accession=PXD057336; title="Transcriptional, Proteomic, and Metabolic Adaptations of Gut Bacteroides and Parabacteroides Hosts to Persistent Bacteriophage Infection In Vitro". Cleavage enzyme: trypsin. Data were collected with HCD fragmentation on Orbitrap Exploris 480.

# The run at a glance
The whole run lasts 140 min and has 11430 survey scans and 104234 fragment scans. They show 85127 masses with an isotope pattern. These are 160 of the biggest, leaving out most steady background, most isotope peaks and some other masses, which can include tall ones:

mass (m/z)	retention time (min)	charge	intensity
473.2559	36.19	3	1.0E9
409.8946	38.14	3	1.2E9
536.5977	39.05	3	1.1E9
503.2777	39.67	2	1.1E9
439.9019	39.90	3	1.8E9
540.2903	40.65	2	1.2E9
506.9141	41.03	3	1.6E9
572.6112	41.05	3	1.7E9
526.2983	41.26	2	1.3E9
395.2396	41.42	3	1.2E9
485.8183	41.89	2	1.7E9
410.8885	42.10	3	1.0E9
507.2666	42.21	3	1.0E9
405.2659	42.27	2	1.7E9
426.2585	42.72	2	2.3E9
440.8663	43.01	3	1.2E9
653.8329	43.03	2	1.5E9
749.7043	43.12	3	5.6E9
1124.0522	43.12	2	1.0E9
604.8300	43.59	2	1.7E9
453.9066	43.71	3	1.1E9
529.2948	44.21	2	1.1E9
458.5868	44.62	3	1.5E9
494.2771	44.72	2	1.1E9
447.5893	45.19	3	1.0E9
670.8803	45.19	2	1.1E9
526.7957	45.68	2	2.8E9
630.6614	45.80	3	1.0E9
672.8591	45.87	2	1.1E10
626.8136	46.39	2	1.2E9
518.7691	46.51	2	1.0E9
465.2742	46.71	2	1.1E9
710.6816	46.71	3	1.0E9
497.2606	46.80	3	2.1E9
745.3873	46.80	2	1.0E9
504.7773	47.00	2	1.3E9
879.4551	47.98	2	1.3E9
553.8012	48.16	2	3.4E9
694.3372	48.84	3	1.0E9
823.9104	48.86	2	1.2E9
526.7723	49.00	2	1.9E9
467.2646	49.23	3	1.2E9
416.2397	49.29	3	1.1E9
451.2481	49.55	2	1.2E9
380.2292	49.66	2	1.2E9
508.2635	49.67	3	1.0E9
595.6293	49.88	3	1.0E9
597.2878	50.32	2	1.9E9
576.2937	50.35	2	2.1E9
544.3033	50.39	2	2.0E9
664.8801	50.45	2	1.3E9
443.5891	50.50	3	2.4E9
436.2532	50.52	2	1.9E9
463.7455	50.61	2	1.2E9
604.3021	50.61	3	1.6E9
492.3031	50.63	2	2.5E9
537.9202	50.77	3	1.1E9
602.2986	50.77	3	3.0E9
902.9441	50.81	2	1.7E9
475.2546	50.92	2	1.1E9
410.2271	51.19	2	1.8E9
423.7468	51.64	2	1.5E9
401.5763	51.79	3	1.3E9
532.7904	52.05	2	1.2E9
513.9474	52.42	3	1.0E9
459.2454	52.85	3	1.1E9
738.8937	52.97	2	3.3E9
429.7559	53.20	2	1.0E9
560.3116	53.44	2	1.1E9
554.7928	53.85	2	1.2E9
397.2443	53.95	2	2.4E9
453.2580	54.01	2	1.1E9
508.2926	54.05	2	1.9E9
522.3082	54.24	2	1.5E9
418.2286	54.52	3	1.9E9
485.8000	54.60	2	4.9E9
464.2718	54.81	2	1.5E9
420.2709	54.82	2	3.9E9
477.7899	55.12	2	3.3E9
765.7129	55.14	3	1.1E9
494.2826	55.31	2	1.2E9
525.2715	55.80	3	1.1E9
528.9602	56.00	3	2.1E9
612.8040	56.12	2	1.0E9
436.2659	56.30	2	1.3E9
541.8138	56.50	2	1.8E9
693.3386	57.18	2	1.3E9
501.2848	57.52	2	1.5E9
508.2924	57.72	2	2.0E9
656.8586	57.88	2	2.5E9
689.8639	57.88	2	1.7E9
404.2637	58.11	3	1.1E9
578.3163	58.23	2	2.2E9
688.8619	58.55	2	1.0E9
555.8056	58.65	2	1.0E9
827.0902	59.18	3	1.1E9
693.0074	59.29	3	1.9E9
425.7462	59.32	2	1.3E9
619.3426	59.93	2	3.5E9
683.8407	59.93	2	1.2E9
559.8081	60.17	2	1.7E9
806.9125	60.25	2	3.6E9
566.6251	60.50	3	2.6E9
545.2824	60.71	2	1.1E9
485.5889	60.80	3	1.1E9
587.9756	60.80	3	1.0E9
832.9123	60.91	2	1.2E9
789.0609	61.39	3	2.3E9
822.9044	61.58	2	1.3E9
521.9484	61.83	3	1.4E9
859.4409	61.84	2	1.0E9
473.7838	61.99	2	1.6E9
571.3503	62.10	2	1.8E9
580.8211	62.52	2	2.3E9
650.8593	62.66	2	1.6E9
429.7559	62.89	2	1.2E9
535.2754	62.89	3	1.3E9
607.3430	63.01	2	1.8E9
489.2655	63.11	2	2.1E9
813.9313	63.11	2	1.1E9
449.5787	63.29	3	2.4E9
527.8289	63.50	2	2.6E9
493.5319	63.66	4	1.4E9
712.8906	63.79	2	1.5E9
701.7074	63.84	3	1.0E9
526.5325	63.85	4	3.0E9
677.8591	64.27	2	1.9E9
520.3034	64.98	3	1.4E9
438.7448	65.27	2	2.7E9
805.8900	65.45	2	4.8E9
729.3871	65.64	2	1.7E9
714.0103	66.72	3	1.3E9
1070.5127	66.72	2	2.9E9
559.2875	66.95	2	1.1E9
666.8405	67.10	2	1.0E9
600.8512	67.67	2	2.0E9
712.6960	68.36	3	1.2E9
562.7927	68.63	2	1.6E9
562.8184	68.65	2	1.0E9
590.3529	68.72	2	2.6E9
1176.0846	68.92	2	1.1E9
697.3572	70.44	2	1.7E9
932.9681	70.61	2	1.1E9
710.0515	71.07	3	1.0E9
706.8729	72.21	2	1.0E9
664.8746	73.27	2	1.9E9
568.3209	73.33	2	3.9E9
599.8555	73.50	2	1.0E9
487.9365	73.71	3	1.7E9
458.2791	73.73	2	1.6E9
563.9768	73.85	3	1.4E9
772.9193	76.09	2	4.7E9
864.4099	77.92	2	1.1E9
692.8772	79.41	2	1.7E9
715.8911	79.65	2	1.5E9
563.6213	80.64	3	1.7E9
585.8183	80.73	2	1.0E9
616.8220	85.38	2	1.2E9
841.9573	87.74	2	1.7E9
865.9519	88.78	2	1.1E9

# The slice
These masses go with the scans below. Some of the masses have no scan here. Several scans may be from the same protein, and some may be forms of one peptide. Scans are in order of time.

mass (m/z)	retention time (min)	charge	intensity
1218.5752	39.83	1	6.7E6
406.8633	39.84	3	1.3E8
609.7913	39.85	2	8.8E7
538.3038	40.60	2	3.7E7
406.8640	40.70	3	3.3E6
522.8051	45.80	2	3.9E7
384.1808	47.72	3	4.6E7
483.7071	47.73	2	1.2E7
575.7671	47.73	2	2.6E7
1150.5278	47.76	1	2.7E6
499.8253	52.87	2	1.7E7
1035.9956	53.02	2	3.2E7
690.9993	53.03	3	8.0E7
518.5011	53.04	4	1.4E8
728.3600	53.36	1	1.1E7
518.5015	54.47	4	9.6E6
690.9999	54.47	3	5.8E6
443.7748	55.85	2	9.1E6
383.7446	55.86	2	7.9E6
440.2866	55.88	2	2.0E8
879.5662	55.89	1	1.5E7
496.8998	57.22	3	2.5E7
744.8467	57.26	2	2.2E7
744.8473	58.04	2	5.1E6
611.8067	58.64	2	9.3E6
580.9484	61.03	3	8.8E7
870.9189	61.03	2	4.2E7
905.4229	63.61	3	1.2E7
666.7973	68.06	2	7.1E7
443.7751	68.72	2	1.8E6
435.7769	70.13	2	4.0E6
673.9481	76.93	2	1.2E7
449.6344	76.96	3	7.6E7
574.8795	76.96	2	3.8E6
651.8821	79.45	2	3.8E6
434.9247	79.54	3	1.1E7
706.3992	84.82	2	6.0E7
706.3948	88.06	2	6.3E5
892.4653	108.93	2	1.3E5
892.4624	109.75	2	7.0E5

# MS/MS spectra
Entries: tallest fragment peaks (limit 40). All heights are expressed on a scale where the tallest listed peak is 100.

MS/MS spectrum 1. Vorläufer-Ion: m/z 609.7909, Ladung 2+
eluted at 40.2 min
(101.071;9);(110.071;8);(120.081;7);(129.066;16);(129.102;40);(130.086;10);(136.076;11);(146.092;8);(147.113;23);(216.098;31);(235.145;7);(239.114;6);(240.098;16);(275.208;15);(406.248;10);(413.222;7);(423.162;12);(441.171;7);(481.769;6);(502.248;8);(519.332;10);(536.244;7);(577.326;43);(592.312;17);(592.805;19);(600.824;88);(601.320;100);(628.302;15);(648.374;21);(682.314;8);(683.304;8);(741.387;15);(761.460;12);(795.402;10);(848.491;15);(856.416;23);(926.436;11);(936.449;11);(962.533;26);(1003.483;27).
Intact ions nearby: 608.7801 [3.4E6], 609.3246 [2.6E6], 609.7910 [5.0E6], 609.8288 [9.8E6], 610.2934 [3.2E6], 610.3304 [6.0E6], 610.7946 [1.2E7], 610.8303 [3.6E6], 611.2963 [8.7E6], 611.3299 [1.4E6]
Matches:
#1 TNFDLSQHEK	high, 99%
Source protein: Glycine--tRNA ligase (glyQS, A0A3E4IIX8, Bacteroides intestinalis)
Matched peaks: 101.071 -> imm(Q), 110.071 -> imm(H), 120.081 -> imm(F), 129.102 -> y1-H2O, 130.086 -> y1-NH3, 147.113 -> y1, 216.098 -> b2, 502.248 -> y8++, 628.302 -> y5, 741.387 -> y6, 856.416 -> y7, 1003.483 -> y8

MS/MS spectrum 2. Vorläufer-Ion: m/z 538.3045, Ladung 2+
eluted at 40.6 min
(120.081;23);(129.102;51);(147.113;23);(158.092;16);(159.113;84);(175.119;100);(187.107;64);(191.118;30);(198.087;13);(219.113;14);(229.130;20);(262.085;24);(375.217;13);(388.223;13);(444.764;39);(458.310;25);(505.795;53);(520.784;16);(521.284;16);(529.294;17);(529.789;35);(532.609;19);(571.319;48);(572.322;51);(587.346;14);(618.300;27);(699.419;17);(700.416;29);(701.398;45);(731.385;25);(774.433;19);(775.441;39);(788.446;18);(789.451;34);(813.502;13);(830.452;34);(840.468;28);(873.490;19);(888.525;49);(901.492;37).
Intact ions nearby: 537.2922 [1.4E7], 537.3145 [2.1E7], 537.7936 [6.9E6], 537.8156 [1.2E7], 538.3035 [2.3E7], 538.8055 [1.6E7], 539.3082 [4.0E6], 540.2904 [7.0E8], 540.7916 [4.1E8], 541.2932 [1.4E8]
Matches:
#1 AFRNEIVAR	high, 99%
Source protein: Glycine--tRNA ligase (glyQS, A0A3E4IIX8, Bacteroides intestinalis)
Matched peaks: 120.081 -> imm(F), 158.092 -> y1-NH3, 175.119 -> y1, 191.118 -> a2, 219.113 -> b2, 229.130 -> y2-NH3, 375.217 -> b3, 458.310 -> y4, 529.294 -> parent-H2O++, 529.789 -> parent-NH3++, 587.346 -> y5, 618.300 -> b5, 701.398 -> y6, 731.385 -> b6, 830.452 -> b7, 840.468 -> y7-NH3, 873.490 -> a8, 901.492 -> b8

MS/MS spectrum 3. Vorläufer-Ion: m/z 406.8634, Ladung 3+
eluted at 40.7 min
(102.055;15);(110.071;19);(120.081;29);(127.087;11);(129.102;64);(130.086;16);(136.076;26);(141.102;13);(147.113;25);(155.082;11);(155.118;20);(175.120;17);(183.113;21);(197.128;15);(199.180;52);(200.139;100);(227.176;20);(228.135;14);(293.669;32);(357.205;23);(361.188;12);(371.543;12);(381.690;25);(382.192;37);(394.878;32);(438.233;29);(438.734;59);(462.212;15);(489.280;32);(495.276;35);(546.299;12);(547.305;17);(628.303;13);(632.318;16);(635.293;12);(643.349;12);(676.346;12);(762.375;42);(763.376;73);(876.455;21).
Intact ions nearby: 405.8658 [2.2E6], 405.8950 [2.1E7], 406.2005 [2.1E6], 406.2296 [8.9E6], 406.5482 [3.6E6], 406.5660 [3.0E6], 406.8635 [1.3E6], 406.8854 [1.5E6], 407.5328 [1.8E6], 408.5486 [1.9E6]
Matches:
#1 TNFDLSQHEK	low, 60%
#2 another sequence or form	low, 40%
Source protein: Glycine--tRNA ligase (glyQS, A0A3E4IIX8, Bacteroides intestinalis), if the peptide is right
Matched peaks: 102.055 -> imm(E), 110.071 -> imm(H), 120.081 -> imm(F), 129.102 -> y1-H2O, 130.086 -> y1-NH3, 147.113 -> y1, 628.303 -> y5
Apparently also in the isolation window: RM[Oxidation]SALGPGGLSR, 3+, precursor 406.55. Ions: 175.120 -> y1, 462.212 -> b4, 489.280 -> y5, 632.318 -> b6, 643.349 -> y7

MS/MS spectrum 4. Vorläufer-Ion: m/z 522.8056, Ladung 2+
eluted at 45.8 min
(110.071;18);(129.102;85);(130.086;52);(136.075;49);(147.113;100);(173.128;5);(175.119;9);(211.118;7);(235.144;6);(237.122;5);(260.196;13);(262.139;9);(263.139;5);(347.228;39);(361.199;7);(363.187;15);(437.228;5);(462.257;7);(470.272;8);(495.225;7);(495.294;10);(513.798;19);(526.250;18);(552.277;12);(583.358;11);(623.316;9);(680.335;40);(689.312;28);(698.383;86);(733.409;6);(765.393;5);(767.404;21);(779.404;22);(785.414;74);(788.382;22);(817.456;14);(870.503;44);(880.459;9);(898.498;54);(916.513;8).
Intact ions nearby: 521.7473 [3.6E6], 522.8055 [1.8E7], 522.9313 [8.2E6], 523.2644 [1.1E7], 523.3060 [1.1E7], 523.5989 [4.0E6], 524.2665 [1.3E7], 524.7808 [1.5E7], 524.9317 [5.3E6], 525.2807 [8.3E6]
Matches:
#1 AREIIDSLK	high, 99%
Source protein: Glycine--tRNA ligase (glyQS, A0A3E4IIX8, Bacteroides intestinalis)
Matched peaks: 129.102 -> y1-H2O, 130.086 -> y1-NH3, 147.113 -> y1, 211.118 -> b2-NH3, 260.196 -> y2, 347.228 -> y3, 462.257 -> y4, 470.272 -> b4, 513.798 -> parent-H2O++, 583.358 -> b5, 698.383 -> b6, 767.404 -> b7-H2O, 785.414 -> b7, 870.503 -> a8, 898.498 -> b8

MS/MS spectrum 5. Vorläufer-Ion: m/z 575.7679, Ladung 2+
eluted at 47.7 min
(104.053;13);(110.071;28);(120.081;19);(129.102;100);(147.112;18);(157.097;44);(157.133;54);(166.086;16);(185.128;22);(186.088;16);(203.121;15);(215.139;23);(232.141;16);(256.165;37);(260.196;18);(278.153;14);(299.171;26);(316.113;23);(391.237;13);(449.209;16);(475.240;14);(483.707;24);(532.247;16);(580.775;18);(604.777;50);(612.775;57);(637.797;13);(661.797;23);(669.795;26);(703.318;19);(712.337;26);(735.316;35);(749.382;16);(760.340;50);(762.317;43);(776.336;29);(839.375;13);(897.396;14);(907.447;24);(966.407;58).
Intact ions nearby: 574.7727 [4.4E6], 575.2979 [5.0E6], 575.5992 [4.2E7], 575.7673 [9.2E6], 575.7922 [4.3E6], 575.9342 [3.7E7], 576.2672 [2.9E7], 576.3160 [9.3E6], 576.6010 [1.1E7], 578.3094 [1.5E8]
Matches:
#1 ALGFGDDHYR	fairly high, 90%
Source protein: Glycine--tRNA ligase (glyQS, A0A3E4IIX8, Bacteroides intestinalis)
Matched peaks: 110.071 -> imm(H), 120.081 -> imm(F), 157.133 -> a2, 185.128 -> b2, 475.240 -> y3, 483.707 -> y8++, 762.317 -> y6, 966.407 -> y8
Apparently also in the isolation window: GVVM[Oxidation]NPVDHPMGGGEGR, 3+, precursor 575.60. Ions: 157.097 -> b2, 232.141 -> y2, 256.165 -> b3, 532.247 -> y6, 760.340 -> y8, 897.396 -> y9

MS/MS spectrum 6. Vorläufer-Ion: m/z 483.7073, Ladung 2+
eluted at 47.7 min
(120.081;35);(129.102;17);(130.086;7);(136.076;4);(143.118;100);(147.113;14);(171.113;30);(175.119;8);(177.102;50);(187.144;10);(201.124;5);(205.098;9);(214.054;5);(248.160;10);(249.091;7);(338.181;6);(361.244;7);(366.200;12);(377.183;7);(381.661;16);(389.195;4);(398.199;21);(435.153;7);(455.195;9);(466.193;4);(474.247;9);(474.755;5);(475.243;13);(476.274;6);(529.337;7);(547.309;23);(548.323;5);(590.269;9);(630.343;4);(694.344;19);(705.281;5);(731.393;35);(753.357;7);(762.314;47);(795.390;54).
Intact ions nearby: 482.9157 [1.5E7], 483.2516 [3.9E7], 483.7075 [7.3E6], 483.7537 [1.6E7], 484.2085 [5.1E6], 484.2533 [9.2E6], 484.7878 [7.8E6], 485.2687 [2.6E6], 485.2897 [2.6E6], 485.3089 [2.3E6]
Matches:
#1 GFGDDHYR	high, 99%
Source protein: Glycine--tRNA ligase (glyQS, A0A3E4IIX8, Bacteroides intestinalis)
Matched peaks: 120.081 -> imm(F), 136.076 -> imm(Y), 175.119 -> y1, 177.102 -> a2, 205.098 -> b2, 338.181 -> y2, 381.661 -> y6++, 435.153 -> int. FGDD, 455.195 -> y7++, 475.243 -> y3, 590.269 -> y4, 762.314 -> y6

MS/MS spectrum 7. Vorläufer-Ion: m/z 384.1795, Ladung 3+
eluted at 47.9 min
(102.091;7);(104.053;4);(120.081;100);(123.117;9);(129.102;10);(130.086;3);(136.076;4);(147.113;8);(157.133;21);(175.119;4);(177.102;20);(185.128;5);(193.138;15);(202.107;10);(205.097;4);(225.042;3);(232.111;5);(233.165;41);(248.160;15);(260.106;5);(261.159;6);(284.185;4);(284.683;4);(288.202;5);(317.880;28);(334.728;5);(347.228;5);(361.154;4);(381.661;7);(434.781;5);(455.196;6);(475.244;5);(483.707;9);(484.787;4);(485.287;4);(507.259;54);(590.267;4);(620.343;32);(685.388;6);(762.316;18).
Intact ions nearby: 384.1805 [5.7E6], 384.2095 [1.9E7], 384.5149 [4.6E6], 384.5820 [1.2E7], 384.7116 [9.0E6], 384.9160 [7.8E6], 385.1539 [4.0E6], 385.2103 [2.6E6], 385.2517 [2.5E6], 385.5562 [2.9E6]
The same neutral mass as scan 5, in a different charge state and at about the same time. Shared peaks include scan 5's b2, y3, y6 and y8++.
Matches:
#1 ALGFGDDHYR	high, 99%
Source protein: Glycine--tRNA ligase (glyQS, A0A3E4IIX8, Bacteroides intestinalis)
Matched peaks: 120.081 -> imm(F), 136.076 -> imm(Y), 157.133 -> a2, 175.119 -> y1, 185.128 -> b2, 381.661 -> y6++, 455.196 -> y7++, 475.244 -> y3, 483.707 -> y8++, 590.267 -> y4, 762.316 -> y6

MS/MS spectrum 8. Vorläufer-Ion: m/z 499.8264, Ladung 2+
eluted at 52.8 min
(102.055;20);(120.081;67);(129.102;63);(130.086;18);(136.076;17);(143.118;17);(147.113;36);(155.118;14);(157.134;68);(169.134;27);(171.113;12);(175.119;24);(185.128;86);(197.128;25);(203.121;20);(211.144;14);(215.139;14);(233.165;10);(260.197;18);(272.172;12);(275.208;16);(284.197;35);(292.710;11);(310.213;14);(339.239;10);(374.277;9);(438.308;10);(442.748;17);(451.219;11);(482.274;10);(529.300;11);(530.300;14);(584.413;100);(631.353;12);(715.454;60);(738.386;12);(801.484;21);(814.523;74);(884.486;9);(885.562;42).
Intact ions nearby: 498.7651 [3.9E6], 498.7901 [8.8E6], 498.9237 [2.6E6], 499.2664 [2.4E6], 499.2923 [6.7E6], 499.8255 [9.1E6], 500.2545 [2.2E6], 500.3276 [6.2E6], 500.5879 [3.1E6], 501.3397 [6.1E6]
Matches:
#1 LAVMPLVKK	high, 99%
Source protein: Glycine--tRNA ligase (glyQS, A0A3E4IIX8, Bacteroides intestinalis)
Matched peaks: 129.102 -> y1-H2O, 130.086 -> y1-NH3, 143.118 -> int. AV-CO, 147.113 -> y1, 157.134 -> a2, 171.113 -> int. AV, 185.128 -> b2, 211.144 -> int. PL, 275.208 -> y2, 284.197 -> b3, 292.710 -> y5++, 310.213 -> int. PLV, 374.277 -> y3, 438.308 -> int. PLVK, 584.413 -> y5, 715.454 -> y6, 814.523 -> y7, 885.562 -> y8

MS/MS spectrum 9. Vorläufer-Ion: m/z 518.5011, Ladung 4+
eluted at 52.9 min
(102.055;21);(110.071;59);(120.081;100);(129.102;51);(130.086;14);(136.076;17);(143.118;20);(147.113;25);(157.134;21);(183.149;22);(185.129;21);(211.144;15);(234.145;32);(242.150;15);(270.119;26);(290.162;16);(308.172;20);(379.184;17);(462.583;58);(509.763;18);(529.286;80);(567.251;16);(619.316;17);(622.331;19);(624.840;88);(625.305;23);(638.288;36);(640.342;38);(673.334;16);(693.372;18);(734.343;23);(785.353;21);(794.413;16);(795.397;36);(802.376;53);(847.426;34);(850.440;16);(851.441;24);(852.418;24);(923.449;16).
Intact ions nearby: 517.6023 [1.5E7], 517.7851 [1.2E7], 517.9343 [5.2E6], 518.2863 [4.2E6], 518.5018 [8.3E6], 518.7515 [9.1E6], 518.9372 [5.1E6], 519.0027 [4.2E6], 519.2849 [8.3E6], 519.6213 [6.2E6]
Matches:
#1 ASGHVDAFNDPLIDNRDSK	high, 99%
Source protein: Glycine--tRNA ligase (glyQS, A0A3E4IIX8, Bacteroides intestinalis)
Matched peaks: 110.071 -> imm(H), 120.081 -> imm(F), 129.102 -> y1-H2O, 130.086 -> y1-NH3, 147.113 -> y1, 234.145 -> y2, 529.286 -> y9++, 567.251 -> b6, 619.316 -> y5, 638.288 -> b7, 734.343 -> y6, 785.353 -> b8, 847.426 -> y7

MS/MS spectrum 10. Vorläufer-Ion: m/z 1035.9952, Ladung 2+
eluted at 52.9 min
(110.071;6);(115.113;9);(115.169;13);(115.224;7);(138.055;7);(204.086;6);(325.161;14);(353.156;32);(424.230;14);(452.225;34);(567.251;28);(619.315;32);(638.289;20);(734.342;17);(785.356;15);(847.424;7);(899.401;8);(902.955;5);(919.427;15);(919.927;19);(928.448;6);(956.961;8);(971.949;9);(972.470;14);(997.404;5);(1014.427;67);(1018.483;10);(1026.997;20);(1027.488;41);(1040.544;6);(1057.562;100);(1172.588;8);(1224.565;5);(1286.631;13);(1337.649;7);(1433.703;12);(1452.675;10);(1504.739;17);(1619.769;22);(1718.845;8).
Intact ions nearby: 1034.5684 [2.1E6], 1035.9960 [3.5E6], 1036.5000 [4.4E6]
The same neutral mass as scan 9, in a different charge state and at about the same time. Recurring here: scan 9's b6, b7, b8, y5, y6 and y7.
Matches:
#1 ASGHVDAFNDPLIDNRDSK	high, 99%
Source protein: Glycine--tRNA ligase (glyQS, A0A3E4IIX8, Bacteroides intestinalis)
Matched peaks: 110.071 -> imm(H), 325.161 -> a4, 353.156 -> b4, 424.230 -> a5, 452.225 -> b5, 567.251 -> b6, 619.315 -> y5, 638.289 -> b7, 734.342 -> y6, 785.356 -> b8, 847.424 -> y7, 899.401 -> b9, 919.427 -> b17++, 919.927 -> b17++ isotope, 928.448 -> y16++, 956.961 -> y17++, 997.404 -> b10-NH3, 1014.427 -> b10, 1026.997 -> parent-H2O++, 1027.488 -> parent-NH3++, 1040.544 -> y9-NH3, 1057.562 -> y9, 1172.588 -> y10, 1224.565 -> b12, 1286.631 -> y11, 1337.649 -> b13, 1433.703 -> y12, 1452.675 -> b14, 1504.739 -> y13, 1619.769 -> y14, 1718.845 -> y15

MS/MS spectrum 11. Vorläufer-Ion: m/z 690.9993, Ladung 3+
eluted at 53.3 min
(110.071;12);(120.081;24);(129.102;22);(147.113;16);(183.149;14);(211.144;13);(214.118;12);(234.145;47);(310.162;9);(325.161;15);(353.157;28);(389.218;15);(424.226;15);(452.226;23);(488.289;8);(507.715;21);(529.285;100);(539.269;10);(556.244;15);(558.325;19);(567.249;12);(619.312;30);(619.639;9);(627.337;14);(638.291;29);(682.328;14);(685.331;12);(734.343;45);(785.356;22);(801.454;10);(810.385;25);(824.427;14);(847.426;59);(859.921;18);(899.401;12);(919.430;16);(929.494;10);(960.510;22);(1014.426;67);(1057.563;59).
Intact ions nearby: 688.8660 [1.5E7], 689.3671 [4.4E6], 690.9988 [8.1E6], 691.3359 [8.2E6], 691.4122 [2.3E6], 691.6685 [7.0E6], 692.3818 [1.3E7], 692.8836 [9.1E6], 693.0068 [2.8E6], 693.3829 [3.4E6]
The same neutral mass as scan 10, at another charge and at about the same time. The peaks in common include scan 10's b8, b9, b10, b17++, y5, y6, y7 and y9.
Matches:
#1 ASGHVDAFNDPLIDNRDSK	high, 99%
Source protein: Glycine--tRNA ligase (glyQS, A0A3E4IIX8, Bacteroides intestinalis)
Matched peaks: 110.071 -> imm(H), 120.081 -> imm(F), 129.102 -> y1-H2O, 147.113 -> y1, 183.149 -> int. PL-CO, 211.144 -> int. PL, 234.145 -> y2, 310.162 -> y5++, 325.161 -> a4, 353.157 -> b4, 452.226 -> b5, 507.715 -> b10++, 529.285 -> y9++, 556.244 -> b11++, 567.249 -> b6, 619.312 -> y5, 638.291 -> b7, 734.343 -> y6, 785.356 -> b8, 810.385 -> y14++, 847.426 -> y7, 859.921 -> y15++, 899.401 -> b9, 919.430 -> b17++, 960.510 -> y8, 1014.426 -> b10, 1057.563 -> y9

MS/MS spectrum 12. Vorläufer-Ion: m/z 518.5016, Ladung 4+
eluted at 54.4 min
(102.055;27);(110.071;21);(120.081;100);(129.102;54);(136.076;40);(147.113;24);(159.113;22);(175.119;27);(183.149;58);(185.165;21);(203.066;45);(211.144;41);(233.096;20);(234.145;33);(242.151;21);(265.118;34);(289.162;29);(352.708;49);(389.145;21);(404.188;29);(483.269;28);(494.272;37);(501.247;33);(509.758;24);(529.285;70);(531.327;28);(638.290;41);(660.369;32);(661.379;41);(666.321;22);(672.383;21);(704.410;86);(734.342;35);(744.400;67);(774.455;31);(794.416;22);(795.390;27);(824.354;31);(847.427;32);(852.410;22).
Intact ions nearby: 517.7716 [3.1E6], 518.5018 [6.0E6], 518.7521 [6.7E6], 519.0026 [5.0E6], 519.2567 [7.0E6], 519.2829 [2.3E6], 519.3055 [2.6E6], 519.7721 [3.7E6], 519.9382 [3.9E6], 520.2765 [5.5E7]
The same neutral mass as scan 11, in a different charge state. Shared peaks include that scan's b7, y1, y2, y6, y7 and y9++.
Matches:
#1 ASGHVDAFNDPLIDNRDSK	fairly high, 90%
Source protein: Glycine--tRNA ligase (glyQS, A0A3E4IIX8, Bacteroides intestinalis)
Matched peaks: 110.071 -> imm(H), 120.081 -> imm(F), 129.102 -> y1-H2O, 147.113 -> y1, 234.145 -> y2, 529.285 -> y9++, 638.290 -> b7, 734.342 -> y6, 847.427 -> y7

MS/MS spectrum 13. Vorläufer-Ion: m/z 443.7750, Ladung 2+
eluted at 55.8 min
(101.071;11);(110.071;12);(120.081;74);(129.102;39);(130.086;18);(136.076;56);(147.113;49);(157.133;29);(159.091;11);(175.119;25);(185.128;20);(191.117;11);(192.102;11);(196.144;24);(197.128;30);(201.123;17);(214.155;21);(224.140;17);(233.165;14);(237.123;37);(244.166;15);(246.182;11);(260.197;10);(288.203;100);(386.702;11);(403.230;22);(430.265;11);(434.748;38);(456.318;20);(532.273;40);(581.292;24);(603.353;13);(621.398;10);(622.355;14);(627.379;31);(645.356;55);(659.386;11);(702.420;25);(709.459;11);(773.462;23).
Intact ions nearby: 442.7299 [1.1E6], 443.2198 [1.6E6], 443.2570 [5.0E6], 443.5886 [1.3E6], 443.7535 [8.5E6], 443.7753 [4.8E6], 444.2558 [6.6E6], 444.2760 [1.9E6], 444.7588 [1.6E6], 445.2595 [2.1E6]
Relative to scan 8, this peptide measures about 112.10 Da lighter. Recurring here: scan 8's b2 and y1. Shifted by that mass: scan 8's y6 to 603.353 (y5 here), y7 to 702.420 (y6 here), y8 to 773.462 (y7 here).
Matches:
#1 LAVM[Oxidation]PLVK	high, 99%
Source protein: Glycine--tRNA ligase (glyQS, A0A3E4IIX8, Bacteroides intestinalis)
Matched peaks: 129.102 -> y1-H2O, 130.086 -> y1-NH3, 147.113 -> y1, 157.133 -> a2, 185.128 -> b2, 246.182 -> y2, 456.318 -> y4, 603.353 -> y5, 702.420 -> y6, 709.459 -> y7-CH4SO, 773.462 -> y7

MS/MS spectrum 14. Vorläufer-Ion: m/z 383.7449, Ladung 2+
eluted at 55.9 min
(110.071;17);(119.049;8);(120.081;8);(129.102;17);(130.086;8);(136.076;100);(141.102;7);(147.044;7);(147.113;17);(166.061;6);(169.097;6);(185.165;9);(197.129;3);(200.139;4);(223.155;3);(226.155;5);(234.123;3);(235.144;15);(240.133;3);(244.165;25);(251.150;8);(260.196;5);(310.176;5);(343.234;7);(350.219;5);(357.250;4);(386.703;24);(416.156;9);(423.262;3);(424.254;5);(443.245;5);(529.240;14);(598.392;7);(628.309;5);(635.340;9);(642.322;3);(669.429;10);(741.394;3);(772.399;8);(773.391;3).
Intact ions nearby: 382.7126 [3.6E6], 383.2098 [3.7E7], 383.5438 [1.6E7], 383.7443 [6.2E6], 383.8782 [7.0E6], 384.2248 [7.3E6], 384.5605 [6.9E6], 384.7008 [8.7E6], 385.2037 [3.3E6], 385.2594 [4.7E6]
Matches:
#1 PAALAPVK	fairly high, 95%
Source protein: Glycine--tRNA ligase (glyQS, A0A3E4IIX8, Bacteroides intestinalis)
Matched peaks: 129.102 -> y1-H2O, 130.086 -> y1-NH3, 141.102 -> a2, 147.113 -> y1, 169.097 -> b2, 240.133 -> b3, 343.234 -> y3, 424.254 -> b5, 598.392 -> y6, 669.429 -> y7

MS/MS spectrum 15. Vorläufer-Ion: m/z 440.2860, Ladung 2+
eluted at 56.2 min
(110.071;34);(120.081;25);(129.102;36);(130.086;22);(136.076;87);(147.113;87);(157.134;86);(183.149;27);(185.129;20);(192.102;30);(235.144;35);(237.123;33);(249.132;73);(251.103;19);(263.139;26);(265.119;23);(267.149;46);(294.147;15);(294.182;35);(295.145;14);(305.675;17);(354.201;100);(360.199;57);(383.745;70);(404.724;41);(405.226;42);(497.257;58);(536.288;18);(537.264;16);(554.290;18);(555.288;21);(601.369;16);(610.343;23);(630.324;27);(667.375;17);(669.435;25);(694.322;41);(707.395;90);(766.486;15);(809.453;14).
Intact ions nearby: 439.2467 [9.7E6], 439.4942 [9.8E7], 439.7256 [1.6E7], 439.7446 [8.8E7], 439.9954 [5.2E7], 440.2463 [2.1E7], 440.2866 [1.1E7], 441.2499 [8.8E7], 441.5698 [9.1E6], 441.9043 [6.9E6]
Matches:
#1 LPAALAPVK	fairly high, 90%
Source protein: Glycine--tRNA ligase (glyQS, A0A3E4IIX8, Bacteroides intestinalis)
Matched peaks: 129.102 -> y1-H2O, 130.086 -> y1-NH3, 147.113 -> y1, 183.149 -> a2, 383.745 -> y8++, 669.435 -> y7, 766.486 -> y8
Apparently also in the isolation window: QKDLSIVYTPLHGAGR, 4+, precursor 439.49. Ions: 360.199 -> y4, 497.257 -> y5, 610.343 -> y6, 707.395 -> y7

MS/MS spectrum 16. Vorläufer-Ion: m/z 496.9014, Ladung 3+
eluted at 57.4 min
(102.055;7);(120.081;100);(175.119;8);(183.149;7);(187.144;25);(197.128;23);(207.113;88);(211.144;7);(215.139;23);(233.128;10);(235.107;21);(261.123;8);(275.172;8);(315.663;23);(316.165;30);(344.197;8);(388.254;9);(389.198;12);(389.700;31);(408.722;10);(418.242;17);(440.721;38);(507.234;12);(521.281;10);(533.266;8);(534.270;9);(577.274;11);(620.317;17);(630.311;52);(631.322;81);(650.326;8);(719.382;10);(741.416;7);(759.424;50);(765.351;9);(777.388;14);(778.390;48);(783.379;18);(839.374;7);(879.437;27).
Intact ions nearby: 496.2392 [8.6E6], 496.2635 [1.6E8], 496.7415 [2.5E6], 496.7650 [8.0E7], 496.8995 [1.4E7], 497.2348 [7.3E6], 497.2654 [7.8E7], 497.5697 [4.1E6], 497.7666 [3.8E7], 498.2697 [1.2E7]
Matches:
#1 RFGESFDEAQFR	fairly high, 90%
Source protein: Glycine--tRNA ligase (glyQS, A0A3E4IIX8, Bacteroides intestinalis)
Matched peaks: 102.055 -> imm(E), 120.081 -> imm(F), 175.119 -> y1, 521.281 -> y4, 577.274 -> b5, 650.326 -> y5, 765.351 -> y6, 839.374 -> b7

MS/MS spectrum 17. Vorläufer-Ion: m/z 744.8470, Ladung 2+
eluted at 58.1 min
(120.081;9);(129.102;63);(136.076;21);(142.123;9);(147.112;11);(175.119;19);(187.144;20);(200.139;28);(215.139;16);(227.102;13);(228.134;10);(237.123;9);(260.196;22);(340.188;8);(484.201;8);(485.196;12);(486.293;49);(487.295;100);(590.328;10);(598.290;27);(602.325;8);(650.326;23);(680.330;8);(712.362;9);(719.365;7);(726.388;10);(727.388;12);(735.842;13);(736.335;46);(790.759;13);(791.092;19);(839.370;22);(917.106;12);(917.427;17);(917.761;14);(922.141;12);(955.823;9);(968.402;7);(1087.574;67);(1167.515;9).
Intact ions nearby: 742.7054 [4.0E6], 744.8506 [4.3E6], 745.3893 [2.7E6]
The same neutral mass as scan 16, at another charge. Shared peaks include scan 16's b7, y1 and y5.
Matches:
#1 RFGESFDEAQFR	fairly high, 90%
Source protein: Glycine--tRNA ligase (glyQS, A0A3E4IIX8, Bacteroides intestinalis)
Matched peaks: 120.081 -> imm(F), 175.119 -> y1, 650.326 -> y5, 735.842 -> parent-H2O++, 736.335 -> parent-NH3++, 839.370 -> b7, 1167.515 -> b10

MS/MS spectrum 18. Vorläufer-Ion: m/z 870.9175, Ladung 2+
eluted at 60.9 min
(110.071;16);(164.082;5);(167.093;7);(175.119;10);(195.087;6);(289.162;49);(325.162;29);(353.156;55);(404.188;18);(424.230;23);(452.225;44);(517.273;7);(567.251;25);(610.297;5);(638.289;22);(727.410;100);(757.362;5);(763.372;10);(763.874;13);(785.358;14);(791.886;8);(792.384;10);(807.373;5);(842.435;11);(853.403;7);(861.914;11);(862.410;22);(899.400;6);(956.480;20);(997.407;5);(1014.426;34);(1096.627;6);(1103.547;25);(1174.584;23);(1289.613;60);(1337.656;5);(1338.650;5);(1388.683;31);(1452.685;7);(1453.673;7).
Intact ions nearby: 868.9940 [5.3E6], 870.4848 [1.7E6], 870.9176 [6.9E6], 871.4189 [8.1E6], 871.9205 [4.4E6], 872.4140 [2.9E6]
Against scan 9, the neutral mass is about 330.15 Da lighter. Shared peaks include scan 9's b6, b7 and b8. Shifted by that mass: that scan's y5 to 289.162 (y2 here), y6 to 404.188 (y3 here), y7 to 517.273 (y4 here).
Matches:
#1 ASGHVDAFNDPLIDNR	high, 99%
Source protein: Glycine--tRNA ligase (glyQS, A0A3E4IIX8, Bacteroides intestinalis)
Matched peaks: 110.071 -> imm(H), 167.093 -> int. GH-CO, 175.119 -> y1, 195.087 -> int. GH, 289.162 -> y2, 325.162 -> a4, 353.156 -> b4, 404.188 -> y3, 424.230 -> a5, 452.225 -> b5, 517.273 -> y4, 567.251 -> b6, 610.297 -> a7, 638.289 -> b7, 727.410 -> y6, 757.362 -> a8, 763.372 -> y13++, 763.874 -> y13++ isotope, 785.358 -> b8, 791.886 -> y14++, 792.384 -> y14++ isotope, 842.435 -> y7, 861.914 -> parent-H2O++, 862.410 -> parent-NH3++, 899.400 -> b9, 956.480 -> y8, 997.407 -> b10-NH3, 1014.426 -> b10, 1103.547 -> y9, 1174.584 -> y10, 1289.613 -> y11, 1337.656 -> b13, 1338.650 -> b13 isotope, 1388.683 -> y12, 1452.685 -> b14

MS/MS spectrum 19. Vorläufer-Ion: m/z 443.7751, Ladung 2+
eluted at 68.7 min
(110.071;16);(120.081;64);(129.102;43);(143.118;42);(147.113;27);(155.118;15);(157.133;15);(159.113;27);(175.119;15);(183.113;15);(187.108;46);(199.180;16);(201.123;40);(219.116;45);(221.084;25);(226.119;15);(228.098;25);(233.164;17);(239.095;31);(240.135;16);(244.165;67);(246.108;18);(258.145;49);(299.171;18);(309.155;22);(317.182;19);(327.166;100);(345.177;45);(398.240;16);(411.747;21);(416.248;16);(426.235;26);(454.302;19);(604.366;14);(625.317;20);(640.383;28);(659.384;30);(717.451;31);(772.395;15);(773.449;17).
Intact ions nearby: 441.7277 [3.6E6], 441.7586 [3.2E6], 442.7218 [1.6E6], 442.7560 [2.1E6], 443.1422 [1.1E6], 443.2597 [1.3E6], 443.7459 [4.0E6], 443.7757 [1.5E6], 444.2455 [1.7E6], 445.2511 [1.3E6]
Matches:
#1 LAVM[Oxidation]PLVK	medium, 65%
#2 SVIGLTAPK picked at isotope +1	very low, 15%
#3 another sequence or form	very low, 20%
The fragments do not clearly separate these candidates.
Source protein: Glycine--tRNA ligase (glyQS, A0A3E4IIX8, Bacteroides intestinalis), if the peptide is right
Matched peaks, taking the likeliest candidate: 129.102 -> y1-H2O, 147.113 -> y1, 157.133 -> a2, 773.449 -> y7

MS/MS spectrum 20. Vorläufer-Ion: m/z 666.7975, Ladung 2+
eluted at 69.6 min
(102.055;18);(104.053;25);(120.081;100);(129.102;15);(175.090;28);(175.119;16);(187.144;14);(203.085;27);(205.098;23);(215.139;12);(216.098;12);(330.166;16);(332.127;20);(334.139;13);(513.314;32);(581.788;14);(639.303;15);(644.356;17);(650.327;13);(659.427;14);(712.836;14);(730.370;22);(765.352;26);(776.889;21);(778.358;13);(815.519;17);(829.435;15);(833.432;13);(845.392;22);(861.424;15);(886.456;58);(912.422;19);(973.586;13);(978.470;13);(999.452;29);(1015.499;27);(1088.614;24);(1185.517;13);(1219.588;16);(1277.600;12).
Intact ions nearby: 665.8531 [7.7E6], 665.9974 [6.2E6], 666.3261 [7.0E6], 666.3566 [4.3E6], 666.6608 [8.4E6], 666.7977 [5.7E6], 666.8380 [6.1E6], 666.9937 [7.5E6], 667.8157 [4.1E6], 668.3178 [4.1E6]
Against scan 16, this peptide measures about 156.10 Da lighter. The peaks in common include that scan's y1, y5 and y6.
Matches:
#1 FGESFDEAQFR	high, 99%
Source protein: Glycine--tRNA ligase (glyQS, A0A3E4IIX8, Bacteroides intestinalis)
Matched peaks: 102.055 -> imm(E), 120.081 -> imm(F), 175.119 -> y1, 205.098 -> b2, 334.139 -> b3, 650.327 -> y5, 765.352 -> y6, 912.422 -> y7, 999.452 -> y8, 1185.517 -> y10
Apparently also in the isolation window: IGFEGGQMPIQR, 2+, precursor 666.84. Ions: 513.314 -> y4, 644.356 -> y5, 829.435 -> y7, 886.456 -> y8, 1015.499 -> y9, 1219.588 -> y11

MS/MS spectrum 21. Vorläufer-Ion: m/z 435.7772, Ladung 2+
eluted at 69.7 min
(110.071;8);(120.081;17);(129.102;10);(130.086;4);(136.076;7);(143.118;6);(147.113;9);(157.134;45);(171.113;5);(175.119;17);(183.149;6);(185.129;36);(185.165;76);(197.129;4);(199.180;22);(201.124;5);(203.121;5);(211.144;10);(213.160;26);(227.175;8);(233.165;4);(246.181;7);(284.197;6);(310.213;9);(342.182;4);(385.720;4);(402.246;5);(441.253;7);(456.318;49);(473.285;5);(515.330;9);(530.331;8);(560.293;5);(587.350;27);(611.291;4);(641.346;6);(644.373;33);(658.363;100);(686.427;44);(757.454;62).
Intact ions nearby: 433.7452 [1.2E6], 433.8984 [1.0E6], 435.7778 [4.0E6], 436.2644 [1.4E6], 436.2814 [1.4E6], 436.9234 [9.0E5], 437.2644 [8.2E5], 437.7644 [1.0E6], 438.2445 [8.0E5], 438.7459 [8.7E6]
Against scan 13, this peptide measures about 16.00 Da lighter. Recurring here: scan 13's b2, y1, y2 and y4. Shifted by that mass: scan 13's y6 to 686.427.
Matches:
#1 LAVMPLVK	high, 99%
Source protein: Glycine--tRNA ligase (glyQS, A0A3E4IIX8, Bacteroides intestinalis)
Matched peaks: 129.102 -> y1-H2O, 130.086 -> y1-NH3, 147.113 -> y1, 157.134 -> a2, 185.129 -> b2, 246.181 -> y2, 284.197 -> b3, 310.213 -> int. PLV, 342.182 -> int. MPL, 441.253 -> int. VMPL, 456.318 -> y4, 686.427 -> y6

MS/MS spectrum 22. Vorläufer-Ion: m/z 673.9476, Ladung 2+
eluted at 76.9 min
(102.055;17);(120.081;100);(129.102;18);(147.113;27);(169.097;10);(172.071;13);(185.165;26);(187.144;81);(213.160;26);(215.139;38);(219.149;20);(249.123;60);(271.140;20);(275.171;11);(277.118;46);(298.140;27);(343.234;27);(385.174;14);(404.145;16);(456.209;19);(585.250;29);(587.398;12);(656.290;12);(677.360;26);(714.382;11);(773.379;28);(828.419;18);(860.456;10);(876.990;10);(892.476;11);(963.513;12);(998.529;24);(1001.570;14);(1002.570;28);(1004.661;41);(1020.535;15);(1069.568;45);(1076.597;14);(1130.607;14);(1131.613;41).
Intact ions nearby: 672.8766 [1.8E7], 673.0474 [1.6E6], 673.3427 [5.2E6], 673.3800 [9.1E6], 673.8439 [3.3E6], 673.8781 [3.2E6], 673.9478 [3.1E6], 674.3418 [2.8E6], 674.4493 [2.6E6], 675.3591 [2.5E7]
Relative to scan 14, the neutral mass is about 580.41 Da heavier. Recurring here: scan 14's y1 and y3. Shifted by that mass: that scan's b5 to 1004.661 (b10 here).
Matches:
#1 VVLRLPAALAPVK	low, 60%
#2 another sequence or form	low, 40%
Source protein: Glycine--tRNA ligase (glyQS, A0A3E4IIX8, Bacteroides intestinalis), if the peptide is right
Matched peaks: 129.102 -> y1-H2O, 147.113 -> y1, 343.234 -> y3, 1004.661 -> b10
Apparently also in the isolation window: FEAGLNYLYGAK, 2+, precursor 673.34. Ions: 275.171 -> y3, 277.118 -> b2, 714.382 -> y6, 828.419 -> y7, 998.529 -> y9, 1069.568 -> y10

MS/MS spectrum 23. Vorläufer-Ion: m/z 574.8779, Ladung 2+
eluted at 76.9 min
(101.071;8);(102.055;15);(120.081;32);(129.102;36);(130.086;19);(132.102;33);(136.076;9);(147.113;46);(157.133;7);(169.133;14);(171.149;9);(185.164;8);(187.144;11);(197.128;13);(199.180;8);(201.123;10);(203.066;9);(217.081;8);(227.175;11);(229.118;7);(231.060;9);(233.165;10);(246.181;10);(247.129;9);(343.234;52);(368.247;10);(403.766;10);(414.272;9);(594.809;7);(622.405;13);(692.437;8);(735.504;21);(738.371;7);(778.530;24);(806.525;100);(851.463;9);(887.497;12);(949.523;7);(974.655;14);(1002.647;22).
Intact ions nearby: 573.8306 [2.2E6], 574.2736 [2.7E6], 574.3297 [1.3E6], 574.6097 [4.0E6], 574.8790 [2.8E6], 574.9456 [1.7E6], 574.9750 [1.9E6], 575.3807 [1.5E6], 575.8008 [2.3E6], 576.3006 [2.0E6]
Compared with scan 14, this peptide measures about 382.27 Da heavier. Recurring here: scan 14's y1 and y3. Moved by the same mass: scan 14's b3 to 622.405 (b6 here), b5 to 806.525 (b8 here).
Matches:
#1 LRLPAALAPVK	high, 99%
Source protein: Glycine--tRNA ligase (glyQS, A0A3E4IIX8, Bacteroides intestinalis)
Matched peaks: 129.102 -> y1-H2O, 130.086 -> y1-NH3, 147.113 -> y1, 169.133 -> int. PV-CO, 197.128 -> int. PV, 246.181 -> y2, 343.234 -> y3, 368.247 -> b7++, 403.766 -> b8++, 414.272 -> y4, 622.405 -> b6, 778.530 -> a8, 806.525 -> b8, 974.655 -> a10, 1002.647 -> b10

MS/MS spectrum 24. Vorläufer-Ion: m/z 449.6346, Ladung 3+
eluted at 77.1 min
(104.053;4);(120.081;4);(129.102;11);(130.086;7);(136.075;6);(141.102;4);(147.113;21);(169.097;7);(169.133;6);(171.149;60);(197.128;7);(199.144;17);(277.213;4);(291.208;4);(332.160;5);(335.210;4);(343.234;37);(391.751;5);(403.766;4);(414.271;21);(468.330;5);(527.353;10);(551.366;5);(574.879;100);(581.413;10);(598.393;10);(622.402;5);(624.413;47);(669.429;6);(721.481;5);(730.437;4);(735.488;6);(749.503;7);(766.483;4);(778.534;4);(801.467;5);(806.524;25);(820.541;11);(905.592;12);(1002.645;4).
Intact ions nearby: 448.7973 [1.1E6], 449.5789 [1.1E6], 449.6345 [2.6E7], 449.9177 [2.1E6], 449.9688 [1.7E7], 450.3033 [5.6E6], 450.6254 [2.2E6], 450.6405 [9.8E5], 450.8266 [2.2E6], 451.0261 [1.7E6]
Compared with scan 23, the neutral mass is about 198.14 Da heavier. The two peak together, so the shorter may have broken off the longer in the ion source. Shared peaks include that scan's y1, y3 and y4. Moved by the same mass: scan 23's b6 to 820.541 (b8 here).
Matches:
#1 VVLRLPAALAPVK	high, 99%
Source protein: Glycine--tRNA ligase (glyQS, A0A3E4IIX8, Bacteroides intestinalis)
Matched peaks: 129.102 -> y1-H2O, 130.086 -> y1-NH3, 141.102 -> int. PA-CO, 147.113 -> y1, 169.097 -> int. PA, 169.133 -> int. PV-CO, 171.149 -> a2, 197.128 -> int. PV, 199.144 -> b2, 291.208 -> b5++, 343.234 -> y3, 414.271 -> y4, 468.330 -> b4, 527.353 -> y5, 551.366 -> b11++, 574.879 -> y11++, 581.413 -> b5, 598.393 -> y6, 624.413 -> y12++, 669.429 -> y7, 749.503 -> b7, 766.483 -> y8, 820.541 -> b8

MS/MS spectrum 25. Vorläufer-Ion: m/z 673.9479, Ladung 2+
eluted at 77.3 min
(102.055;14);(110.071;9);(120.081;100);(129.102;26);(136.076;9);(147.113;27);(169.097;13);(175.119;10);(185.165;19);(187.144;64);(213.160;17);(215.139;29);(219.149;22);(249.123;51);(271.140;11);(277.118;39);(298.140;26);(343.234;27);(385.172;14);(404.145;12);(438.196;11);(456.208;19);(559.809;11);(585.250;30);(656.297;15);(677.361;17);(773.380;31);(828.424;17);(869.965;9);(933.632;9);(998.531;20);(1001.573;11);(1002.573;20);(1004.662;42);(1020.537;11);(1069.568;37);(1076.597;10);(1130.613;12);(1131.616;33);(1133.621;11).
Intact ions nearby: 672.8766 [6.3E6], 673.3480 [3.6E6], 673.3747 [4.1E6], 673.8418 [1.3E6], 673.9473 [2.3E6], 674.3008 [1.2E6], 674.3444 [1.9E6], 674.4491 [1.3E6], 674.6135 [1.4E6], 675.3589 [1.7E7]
Against scan 23, the neutral mass is about 198.14 Da heavier. The two peak together, so the shorter may have broken off the longer in the ion source. The peaks in common include that scan's y1 and y3. Shifted by that mass: that scan's b8 to 1004.662 (b10 here).
Matches:
#1 VVLRLPAALAPVK	fairly high, 90%
Source protein: Glycine--tRNA ligase (glyQS, A0A3E4IIX8, Bacteroides intestinalis)
Matched peaks: 129.102 -> y1-H2O, 147.113 -> y1, 343.234 -> y3, 933.632 -> b9, 1004.662 -> b10

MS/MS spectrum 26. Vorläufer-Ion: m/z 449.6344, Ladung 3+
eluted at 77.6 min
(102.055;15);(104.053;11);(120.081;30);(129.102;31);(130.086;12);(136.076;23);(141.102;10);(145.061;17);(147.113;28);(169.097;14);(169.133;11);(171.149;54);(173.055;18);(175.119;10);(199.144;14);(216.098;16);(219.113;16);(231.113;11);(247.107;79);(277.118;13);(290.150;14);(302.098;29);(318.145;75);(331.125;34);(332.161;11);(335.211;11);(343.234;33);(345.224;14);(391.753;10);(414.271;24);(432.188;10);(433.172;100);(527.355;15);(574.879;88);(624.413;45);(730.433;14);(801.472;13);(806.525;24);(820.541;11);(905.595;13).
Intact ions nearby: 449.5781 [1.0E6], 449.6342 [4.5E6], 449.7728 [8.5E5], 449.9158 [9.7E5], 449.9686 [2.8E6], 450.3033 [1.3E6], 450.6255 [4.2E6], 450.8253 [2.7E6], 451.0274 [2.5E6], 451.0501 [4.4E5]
Same precursor as scan 24 and at about the same time. The peaks in common include that scan's b2, b8, y1, y3, y4, y5, y11++ and y12++.
Matches:
#1 VVLRLPAALAPVK	high, 99%
Source protein: Glycine--tRNA ligase (glyQS, A0A3E4IIX8, Bacteroides intestinalis)
Matched peaks: 129.102 -> y1-H2O, 130.086 -> y1-NH3, 147.113 -> y1, 171.149 -> a2, 199.144 -> b2, 343.234 -> y3, 414.271 -> y4, 527.355 -> y5, 574.879 -> y11++, 624.413 -> y12++, 820.541 -> b8

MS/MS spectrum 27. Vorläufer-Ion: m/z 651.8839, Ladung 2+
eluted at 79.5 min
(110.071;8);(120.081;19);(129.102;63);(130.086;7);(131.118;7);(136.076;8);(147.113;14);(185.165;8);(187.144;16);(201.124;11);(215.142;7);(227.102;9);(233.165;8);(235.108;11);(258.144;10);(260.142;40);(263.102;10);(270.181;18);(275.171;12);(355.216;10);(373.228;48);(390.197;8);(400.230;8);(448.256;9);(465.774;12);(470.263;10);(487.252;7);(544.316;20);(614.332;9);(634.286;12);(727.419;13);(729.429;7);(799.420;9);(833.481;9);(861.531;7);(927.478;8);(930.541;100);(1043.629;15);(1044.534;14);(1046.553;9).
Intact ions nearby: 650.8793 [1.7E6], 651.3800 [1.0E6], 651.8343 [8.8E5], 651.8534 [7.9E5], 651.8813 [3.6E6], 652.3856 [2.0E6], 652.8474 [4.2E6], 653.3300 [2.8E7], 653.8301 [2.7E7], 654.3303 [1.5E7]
Matches:
#1 MKIPFGIAQIGK	fairly high, 90%
Source protein: Glycine--tRNA ligase (glyQS, A0A3E4IIX8, Bacteroides intestinalis)
Matched peaks: 120.081 -> imm(F), 129.102 -> y1-H2O, 130.086 -> y1-NH3, 147.113 -> y1, 260.142 -> b2, 355.216 -> b3-H2O, 373.228 -> b3, 465.774 -> y9++, 614.332 -> int. PFGIAQ, 833.481 -> y8, 930.541 -> y9, 1043.629 -> y10

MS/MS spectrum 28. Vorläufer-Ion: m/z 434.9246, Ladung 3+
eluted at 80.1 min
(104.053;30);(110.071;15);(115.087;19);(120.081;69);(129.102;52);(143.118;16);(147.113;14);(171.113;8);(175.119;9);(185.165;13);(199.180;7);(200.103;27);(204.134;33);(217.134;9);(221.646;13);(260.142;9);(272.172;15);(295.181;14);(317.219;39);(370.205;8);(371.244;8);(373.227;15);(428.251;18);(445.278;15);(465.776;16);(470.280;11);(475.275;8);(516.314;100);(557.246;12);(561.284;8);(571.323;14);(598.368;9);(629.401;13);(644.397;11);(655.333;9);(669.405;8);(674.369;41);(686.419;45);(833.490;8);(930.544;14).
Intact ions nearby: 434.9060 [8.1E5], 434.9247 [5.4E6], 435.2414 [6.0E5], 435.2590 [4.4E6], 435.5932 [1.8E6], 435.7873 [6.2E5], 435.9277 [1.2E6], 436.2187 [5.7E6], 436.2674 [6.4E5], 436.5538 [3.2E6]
The same neutral mass as scan 27, in a different charge state. The peaks in common include that scan's b2, b3, y1, y8, y9 and y9++.
Matches:
#1 MKIPFGIAQIGK	high, 99%
Source protein: Glycine--tRNA ligase (glyQS, A0A3E4IIX8, Bacteroides intestinalis)
Matched peaks: 104.053 -> imm(M), 120.081 -> imm(F), 129.102 -> y1-H2O, 143.118 -> int. GI-CO, 147.113 -> y1, 171.113 -> int. GI, 200.103 -> int. AQ, 204.134 -> y2, 260.142 -> b2, 317.219 -> y3, 373.227 -> b3, 428.251 -> y4-NH3, 445.278 -> y4, 465.776 -> y9++, 470.280 -> b4, 516.314 -> y5, 629.401 -> y6, 674.369 -> b6, 686.419 -> y7, 833.490 -> y8, 930.544 -> y9

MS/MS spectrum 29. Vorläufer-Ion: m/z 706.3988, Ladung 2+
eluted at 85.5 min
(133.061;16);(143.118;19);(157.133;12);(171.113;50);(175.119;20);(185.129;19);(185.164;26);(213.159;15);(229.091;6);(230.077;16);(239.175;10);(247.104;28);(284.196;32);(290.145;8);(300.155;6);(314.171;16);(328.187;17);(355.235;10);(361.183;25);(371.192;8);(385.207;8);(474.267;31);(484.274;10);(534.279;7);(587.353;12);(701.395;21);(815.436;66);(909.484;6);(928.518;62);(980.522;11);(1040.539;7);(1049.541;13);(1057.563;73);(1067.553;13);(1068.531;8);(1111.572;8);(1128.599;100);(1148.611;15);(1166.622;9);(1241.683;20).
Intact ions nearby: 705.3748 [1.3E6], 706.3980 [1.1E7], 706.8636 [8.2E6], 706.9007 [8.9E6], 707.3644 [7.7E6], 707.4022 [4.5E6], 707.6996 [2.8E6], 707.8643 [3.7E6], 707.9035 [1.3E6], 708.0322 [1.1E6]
Matches:
#1 VAIAELNNIIADR	high, 99%
Source protein: Glycine--tRNA ligase (glyQS, A0A3E4IIX8, Bacteroides intestinalis)
Matched peaks: 143.118 -> a2, 157.133 -> int. AI-CO, 171.113 -> b2, 175.119 -> y1, 185.129 -> int. AI, 229.091 -> int. NN, 284.196 -> b3, 290.145 -> y2, 300.155 -> int. IAD, 314.171 -> int. IAE, 355.235 -> b4, 361.183 -> y3, 385.207 -> int. AIAE, 474.267 -> y4, 484.274 -> b5, 587.353 -> y5, 701.395 -> y6, 815.436 -> y7, 928.518 -> y8, 1040.539 -> y9-NH3, 1057.563 -> y9, 1111.572 -> y10-NH3, 1128.599 -> y10, 1241.683 -> y11
Apparently also in the isolation window: VLDLIAHM[Oxidation]ASVNN, 2+, precursor 706.86. Ions: 133.061 -> y1, 213.159 -> b2, 247.104 -> y2, 328.187 -> b3, 909.484 -> b8, 980.522 -> b9, 1067.553 -> b10, 1166.622 -> b11

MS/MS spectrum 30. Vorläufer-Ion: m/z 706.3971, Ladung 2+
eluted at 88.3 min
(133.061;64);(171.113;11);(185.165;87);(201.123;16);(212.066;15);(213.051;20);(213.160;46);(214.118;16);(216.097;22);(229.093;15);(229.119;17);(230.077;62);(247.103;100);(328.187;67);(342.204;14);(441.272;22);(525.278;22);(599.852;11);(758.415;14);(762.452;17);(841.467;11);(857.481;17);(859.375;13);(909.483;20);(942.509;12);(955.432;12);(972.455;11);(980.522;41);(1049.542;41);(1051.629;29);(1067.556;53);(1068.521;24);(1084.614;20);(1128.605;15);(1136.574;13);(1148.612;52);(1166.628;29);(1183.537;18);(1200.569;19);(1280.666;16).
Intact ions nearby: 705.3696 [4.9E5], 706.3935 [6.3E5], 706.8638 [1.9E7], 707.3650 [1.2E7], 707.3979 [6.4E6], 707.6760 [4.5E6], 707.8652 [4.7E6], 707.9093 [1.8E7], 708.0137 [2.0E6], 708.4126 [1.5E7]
Matches:
#1 VAIAELNNIIADR	fairly high, 90%
Source protein: Glycine--tRNA ligase (glyQS, A0A3E4IIX8, Bacteroides intestinalis)
Matched peaks: 171.113 -> b2, 1051.629 -> b10, 1128.605 -> y10
Apparently also in the isolation window: VLDLIAHM[Oxidation]ASVNN, 2+, precursor 706.86. Ions: 133.061 -> y1, 213.160 -> b2, 247.103 -> y2, 328.187 -> b3, 441.272 -> b4, 762.452 -> b7, 859.375 -> y8, 909.483 -> b8, 972.455 -> y9, 980.522 -> b9, 1067.556 -> b10, 1166.628 -> b11, 1200.569 -> y11, 1280.666 -> b12

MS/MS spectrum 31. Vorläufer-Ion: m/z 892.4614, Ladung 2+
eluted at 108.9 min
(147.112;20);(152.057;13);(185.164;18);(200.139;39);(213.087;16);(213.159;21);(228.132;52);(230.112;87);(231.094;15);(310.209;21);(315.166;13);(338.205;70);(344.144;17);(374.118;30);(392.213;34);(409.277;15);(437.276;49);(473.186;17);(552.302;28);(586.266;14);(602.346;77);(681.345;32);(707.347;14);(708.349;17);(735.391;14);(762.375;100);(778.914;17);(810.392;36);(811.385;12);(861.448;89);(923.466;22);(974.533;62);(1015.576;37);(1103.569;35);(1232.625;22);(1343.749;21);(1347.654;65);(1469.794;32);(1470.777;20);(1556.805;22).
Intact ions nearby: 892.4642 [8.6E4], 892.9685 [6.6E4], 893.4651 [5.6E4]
Matches:
#1 [Gln->pyro-Glu]-QIIVDEEIVC[Carbamidomethyl]PISGTK	high, 99%
Source protein: Glycine--tRNA ligase (glyQS, A0A3E4IIX8, Bacteroides intestinalis)
Matched peaks: 147.112 -> y1, 185.164 -> int. IV-CO, 213.159 -> int. IV, 310.209 -> a3, 338.205 -> b3, 344.144 -> int. VDE, 374.118 -> int. DEE, 392.213 -> y4, 409.277 -> a4, 437.276 -> b4, 473.186 -> int. VDEE, 552.302 -> b5, 602.346 -> y6, 681.345 -> b6, 762.375 -> y7, 810.392 -> b7, 861.448 -> y8, 923.466 -> b8, 974.533 -> y9, 1103.569 -> y10, 1232.625 -> y11, 1347.654 -> y12

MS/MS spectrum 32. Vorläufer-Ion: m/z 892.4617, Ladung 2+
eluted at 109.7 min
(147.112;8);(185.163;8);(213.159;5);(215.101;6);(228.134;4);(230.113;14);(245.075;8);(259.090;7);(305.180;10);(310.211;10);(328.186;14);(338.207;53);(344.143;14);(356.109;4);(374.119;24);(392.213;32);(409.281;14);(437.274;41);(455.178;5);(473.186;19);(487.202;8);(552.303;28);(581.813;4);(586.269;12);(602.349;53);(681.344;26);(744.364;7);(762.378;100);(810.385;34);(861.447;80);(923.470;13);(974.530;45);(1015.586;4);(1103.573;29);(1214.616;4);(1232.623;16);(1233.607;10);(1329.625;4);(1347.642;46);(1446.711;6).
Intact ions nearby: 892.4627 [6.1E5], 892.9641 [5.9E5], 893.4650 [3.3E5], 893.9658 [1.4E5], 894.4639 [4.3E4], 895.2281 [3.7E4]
Same precursor as scan 31. Recurring here: that scan's y4, y6, y7, y8, y9, y10, y11 and y12.
Matches:
#1 [Gln->pyro-Glu]-QIIVDEEIVC[Carbamidomethyl]PISGTK	high, 99%
Source protein: Glycine--tRNA ligase (glyQS, A0A3E4IIX8, Bacteroides intestinalis)
Matched peaks: 147.112 -> y1, 185.163 -> int. IV-CO, 213.159 -> int. IV, 215.101 -> int. VD, 245.075 -> int. DE, 259.090 -> int. EE, 305.180 -> y3, 310.211 -> a3, 328.186 -> int. IVD, 338.207 -> b3, 344.143 -> int. VDE, 356.109 -> int. DEE-H2O, 374.119 -> int. DEE, 392.213 -> y4, 409.281 -> a4, 437.274 -> b4, 473.186 -> int. VDEE, 487.202 -> int. DEEI, 552.303 -> b5, 602.349 -> y6, 681.344 -> b6, 744.364 -> y7-H2O, 762.378 -> y7, 810.385 -> b7, 861.447 -> y8, 923.470 -> b8, 974.530 -> y9, 1103.573 -> y10, 1214.616 -> y11-H2O, 1232.623 -> y11, 1329.625 -> y12-H2O, 1347.642 -> y12, 1446.711 -> y13

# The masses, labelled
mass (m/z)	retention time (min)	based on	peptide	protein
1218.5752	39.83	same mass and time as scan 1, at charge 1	TNFDLSQHEK	glyQS
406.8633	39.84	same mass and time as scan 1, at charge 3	TNFDLSQHEK	glyQS
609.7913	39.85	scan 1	TNFDLSQHEK	glyQS
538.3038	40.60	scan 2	AFRNEIVAR	glyQS
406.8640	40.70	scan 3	TNFDLSQHEK (uncertain)	glyQS, if the peptide is right
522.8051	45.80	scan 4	AREIIDSLK	glyQS
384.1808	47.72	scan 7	ALGFGDDHYR	glyQS
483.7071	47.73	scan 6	GFGDDHYR	glyQS
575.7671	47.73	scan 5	ALGFGDDHYR	glyQS
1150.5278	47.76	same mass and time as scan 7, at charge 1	ALGFGDDHYR	glyQS
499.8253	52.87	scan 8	LAVMPLVKK	glyQS
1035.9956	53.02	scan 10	ASGHVDAFNDPLIDNRDSK	glyQS
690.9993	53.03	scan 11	ASGHVDAFNDPLIDNRDSK	glyQS
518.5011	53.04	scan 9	ASGHVDAFNDPLIDNRDSK	glyQS
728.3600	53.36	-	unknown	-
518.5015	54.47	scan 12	ASGHVDAFNDPLIDNRDSK	glyQS
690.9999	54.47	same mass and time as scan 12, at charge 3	ASGHVDAFNDPLIDNRDSK	glyQS
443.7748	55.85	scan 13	LAVM[Oxidation]PLVK	glyQS
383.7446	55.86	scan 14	PAALAPVK	glyQS
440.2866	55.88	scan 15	LPAALAPVK	glyQS
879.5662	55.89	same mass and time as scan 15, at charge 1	LPAALAPVK	glyQS
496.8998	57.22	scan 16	RFGESFDEAQFR	glyQS
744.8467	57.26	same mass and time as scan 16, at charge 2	RFGESFDEAQFR	glyQS
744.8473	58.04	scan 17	RFGESFDEAQFR	glyQS
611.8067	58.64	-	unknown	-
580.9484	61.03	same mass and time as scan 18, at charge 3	ASGHVDAFNDPLIDNR	glyQS
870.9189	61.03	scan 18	ASGHVDAFNDPLIDNR	glyQS
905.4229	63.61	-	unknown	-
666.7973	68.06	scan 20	FGESFDEAQFR	glyQS
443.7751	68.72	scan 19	LAVM[Oxidation]PLVK (uncertain)	glyQS, if the peptide is right
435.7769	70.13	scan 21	LAVMPLVK	glyQS
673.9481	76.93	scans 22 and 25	VVLRLPAALAPVK	glyQS
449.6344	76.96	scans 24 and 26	VVLRLPAALAPVK	glyQS
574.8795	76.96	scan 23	LRLPAALAPVK	glyQS
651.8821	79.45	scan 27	MKIPFGIAQIGK	glyQS
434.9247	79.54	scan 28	MKIPFGIAQIGK	glyQS
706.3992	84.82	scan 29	VAIAELNNIIADR	glyQS
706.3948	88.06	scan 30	VAIAELNNIIADR	glyQS
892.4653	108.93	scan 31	[Gln->pyro-Glu]-QIIVDEEIVC[Carbamidomethyl]PISGTK	glyQS
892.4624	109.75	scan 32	[Gln->pyro-Glu]-QIIVDEEIVC[Carbamidomethyl]PISGTK	glyQS

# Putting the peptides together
- Scans 1, 2, 4, 5, 6, 7, 8, 9, 10, 11, 12, 13, 14, 15, 16, 17, 18, 20, 21, 23, 24, 25, 26, 27, 28, 29, 30, 31 and 32: 18 peptides of Glycine--tRNA ligase (glyQS, A0A3E4IIX8, Bacteroides intestinalis). These scans cover residues 78-96, 126-137, 171-186, 235-255, 295-304, 339-348, 400-421, 428-436 and 490-502 of its 513 residues. Scans 3, 19 and 22 may belong here too.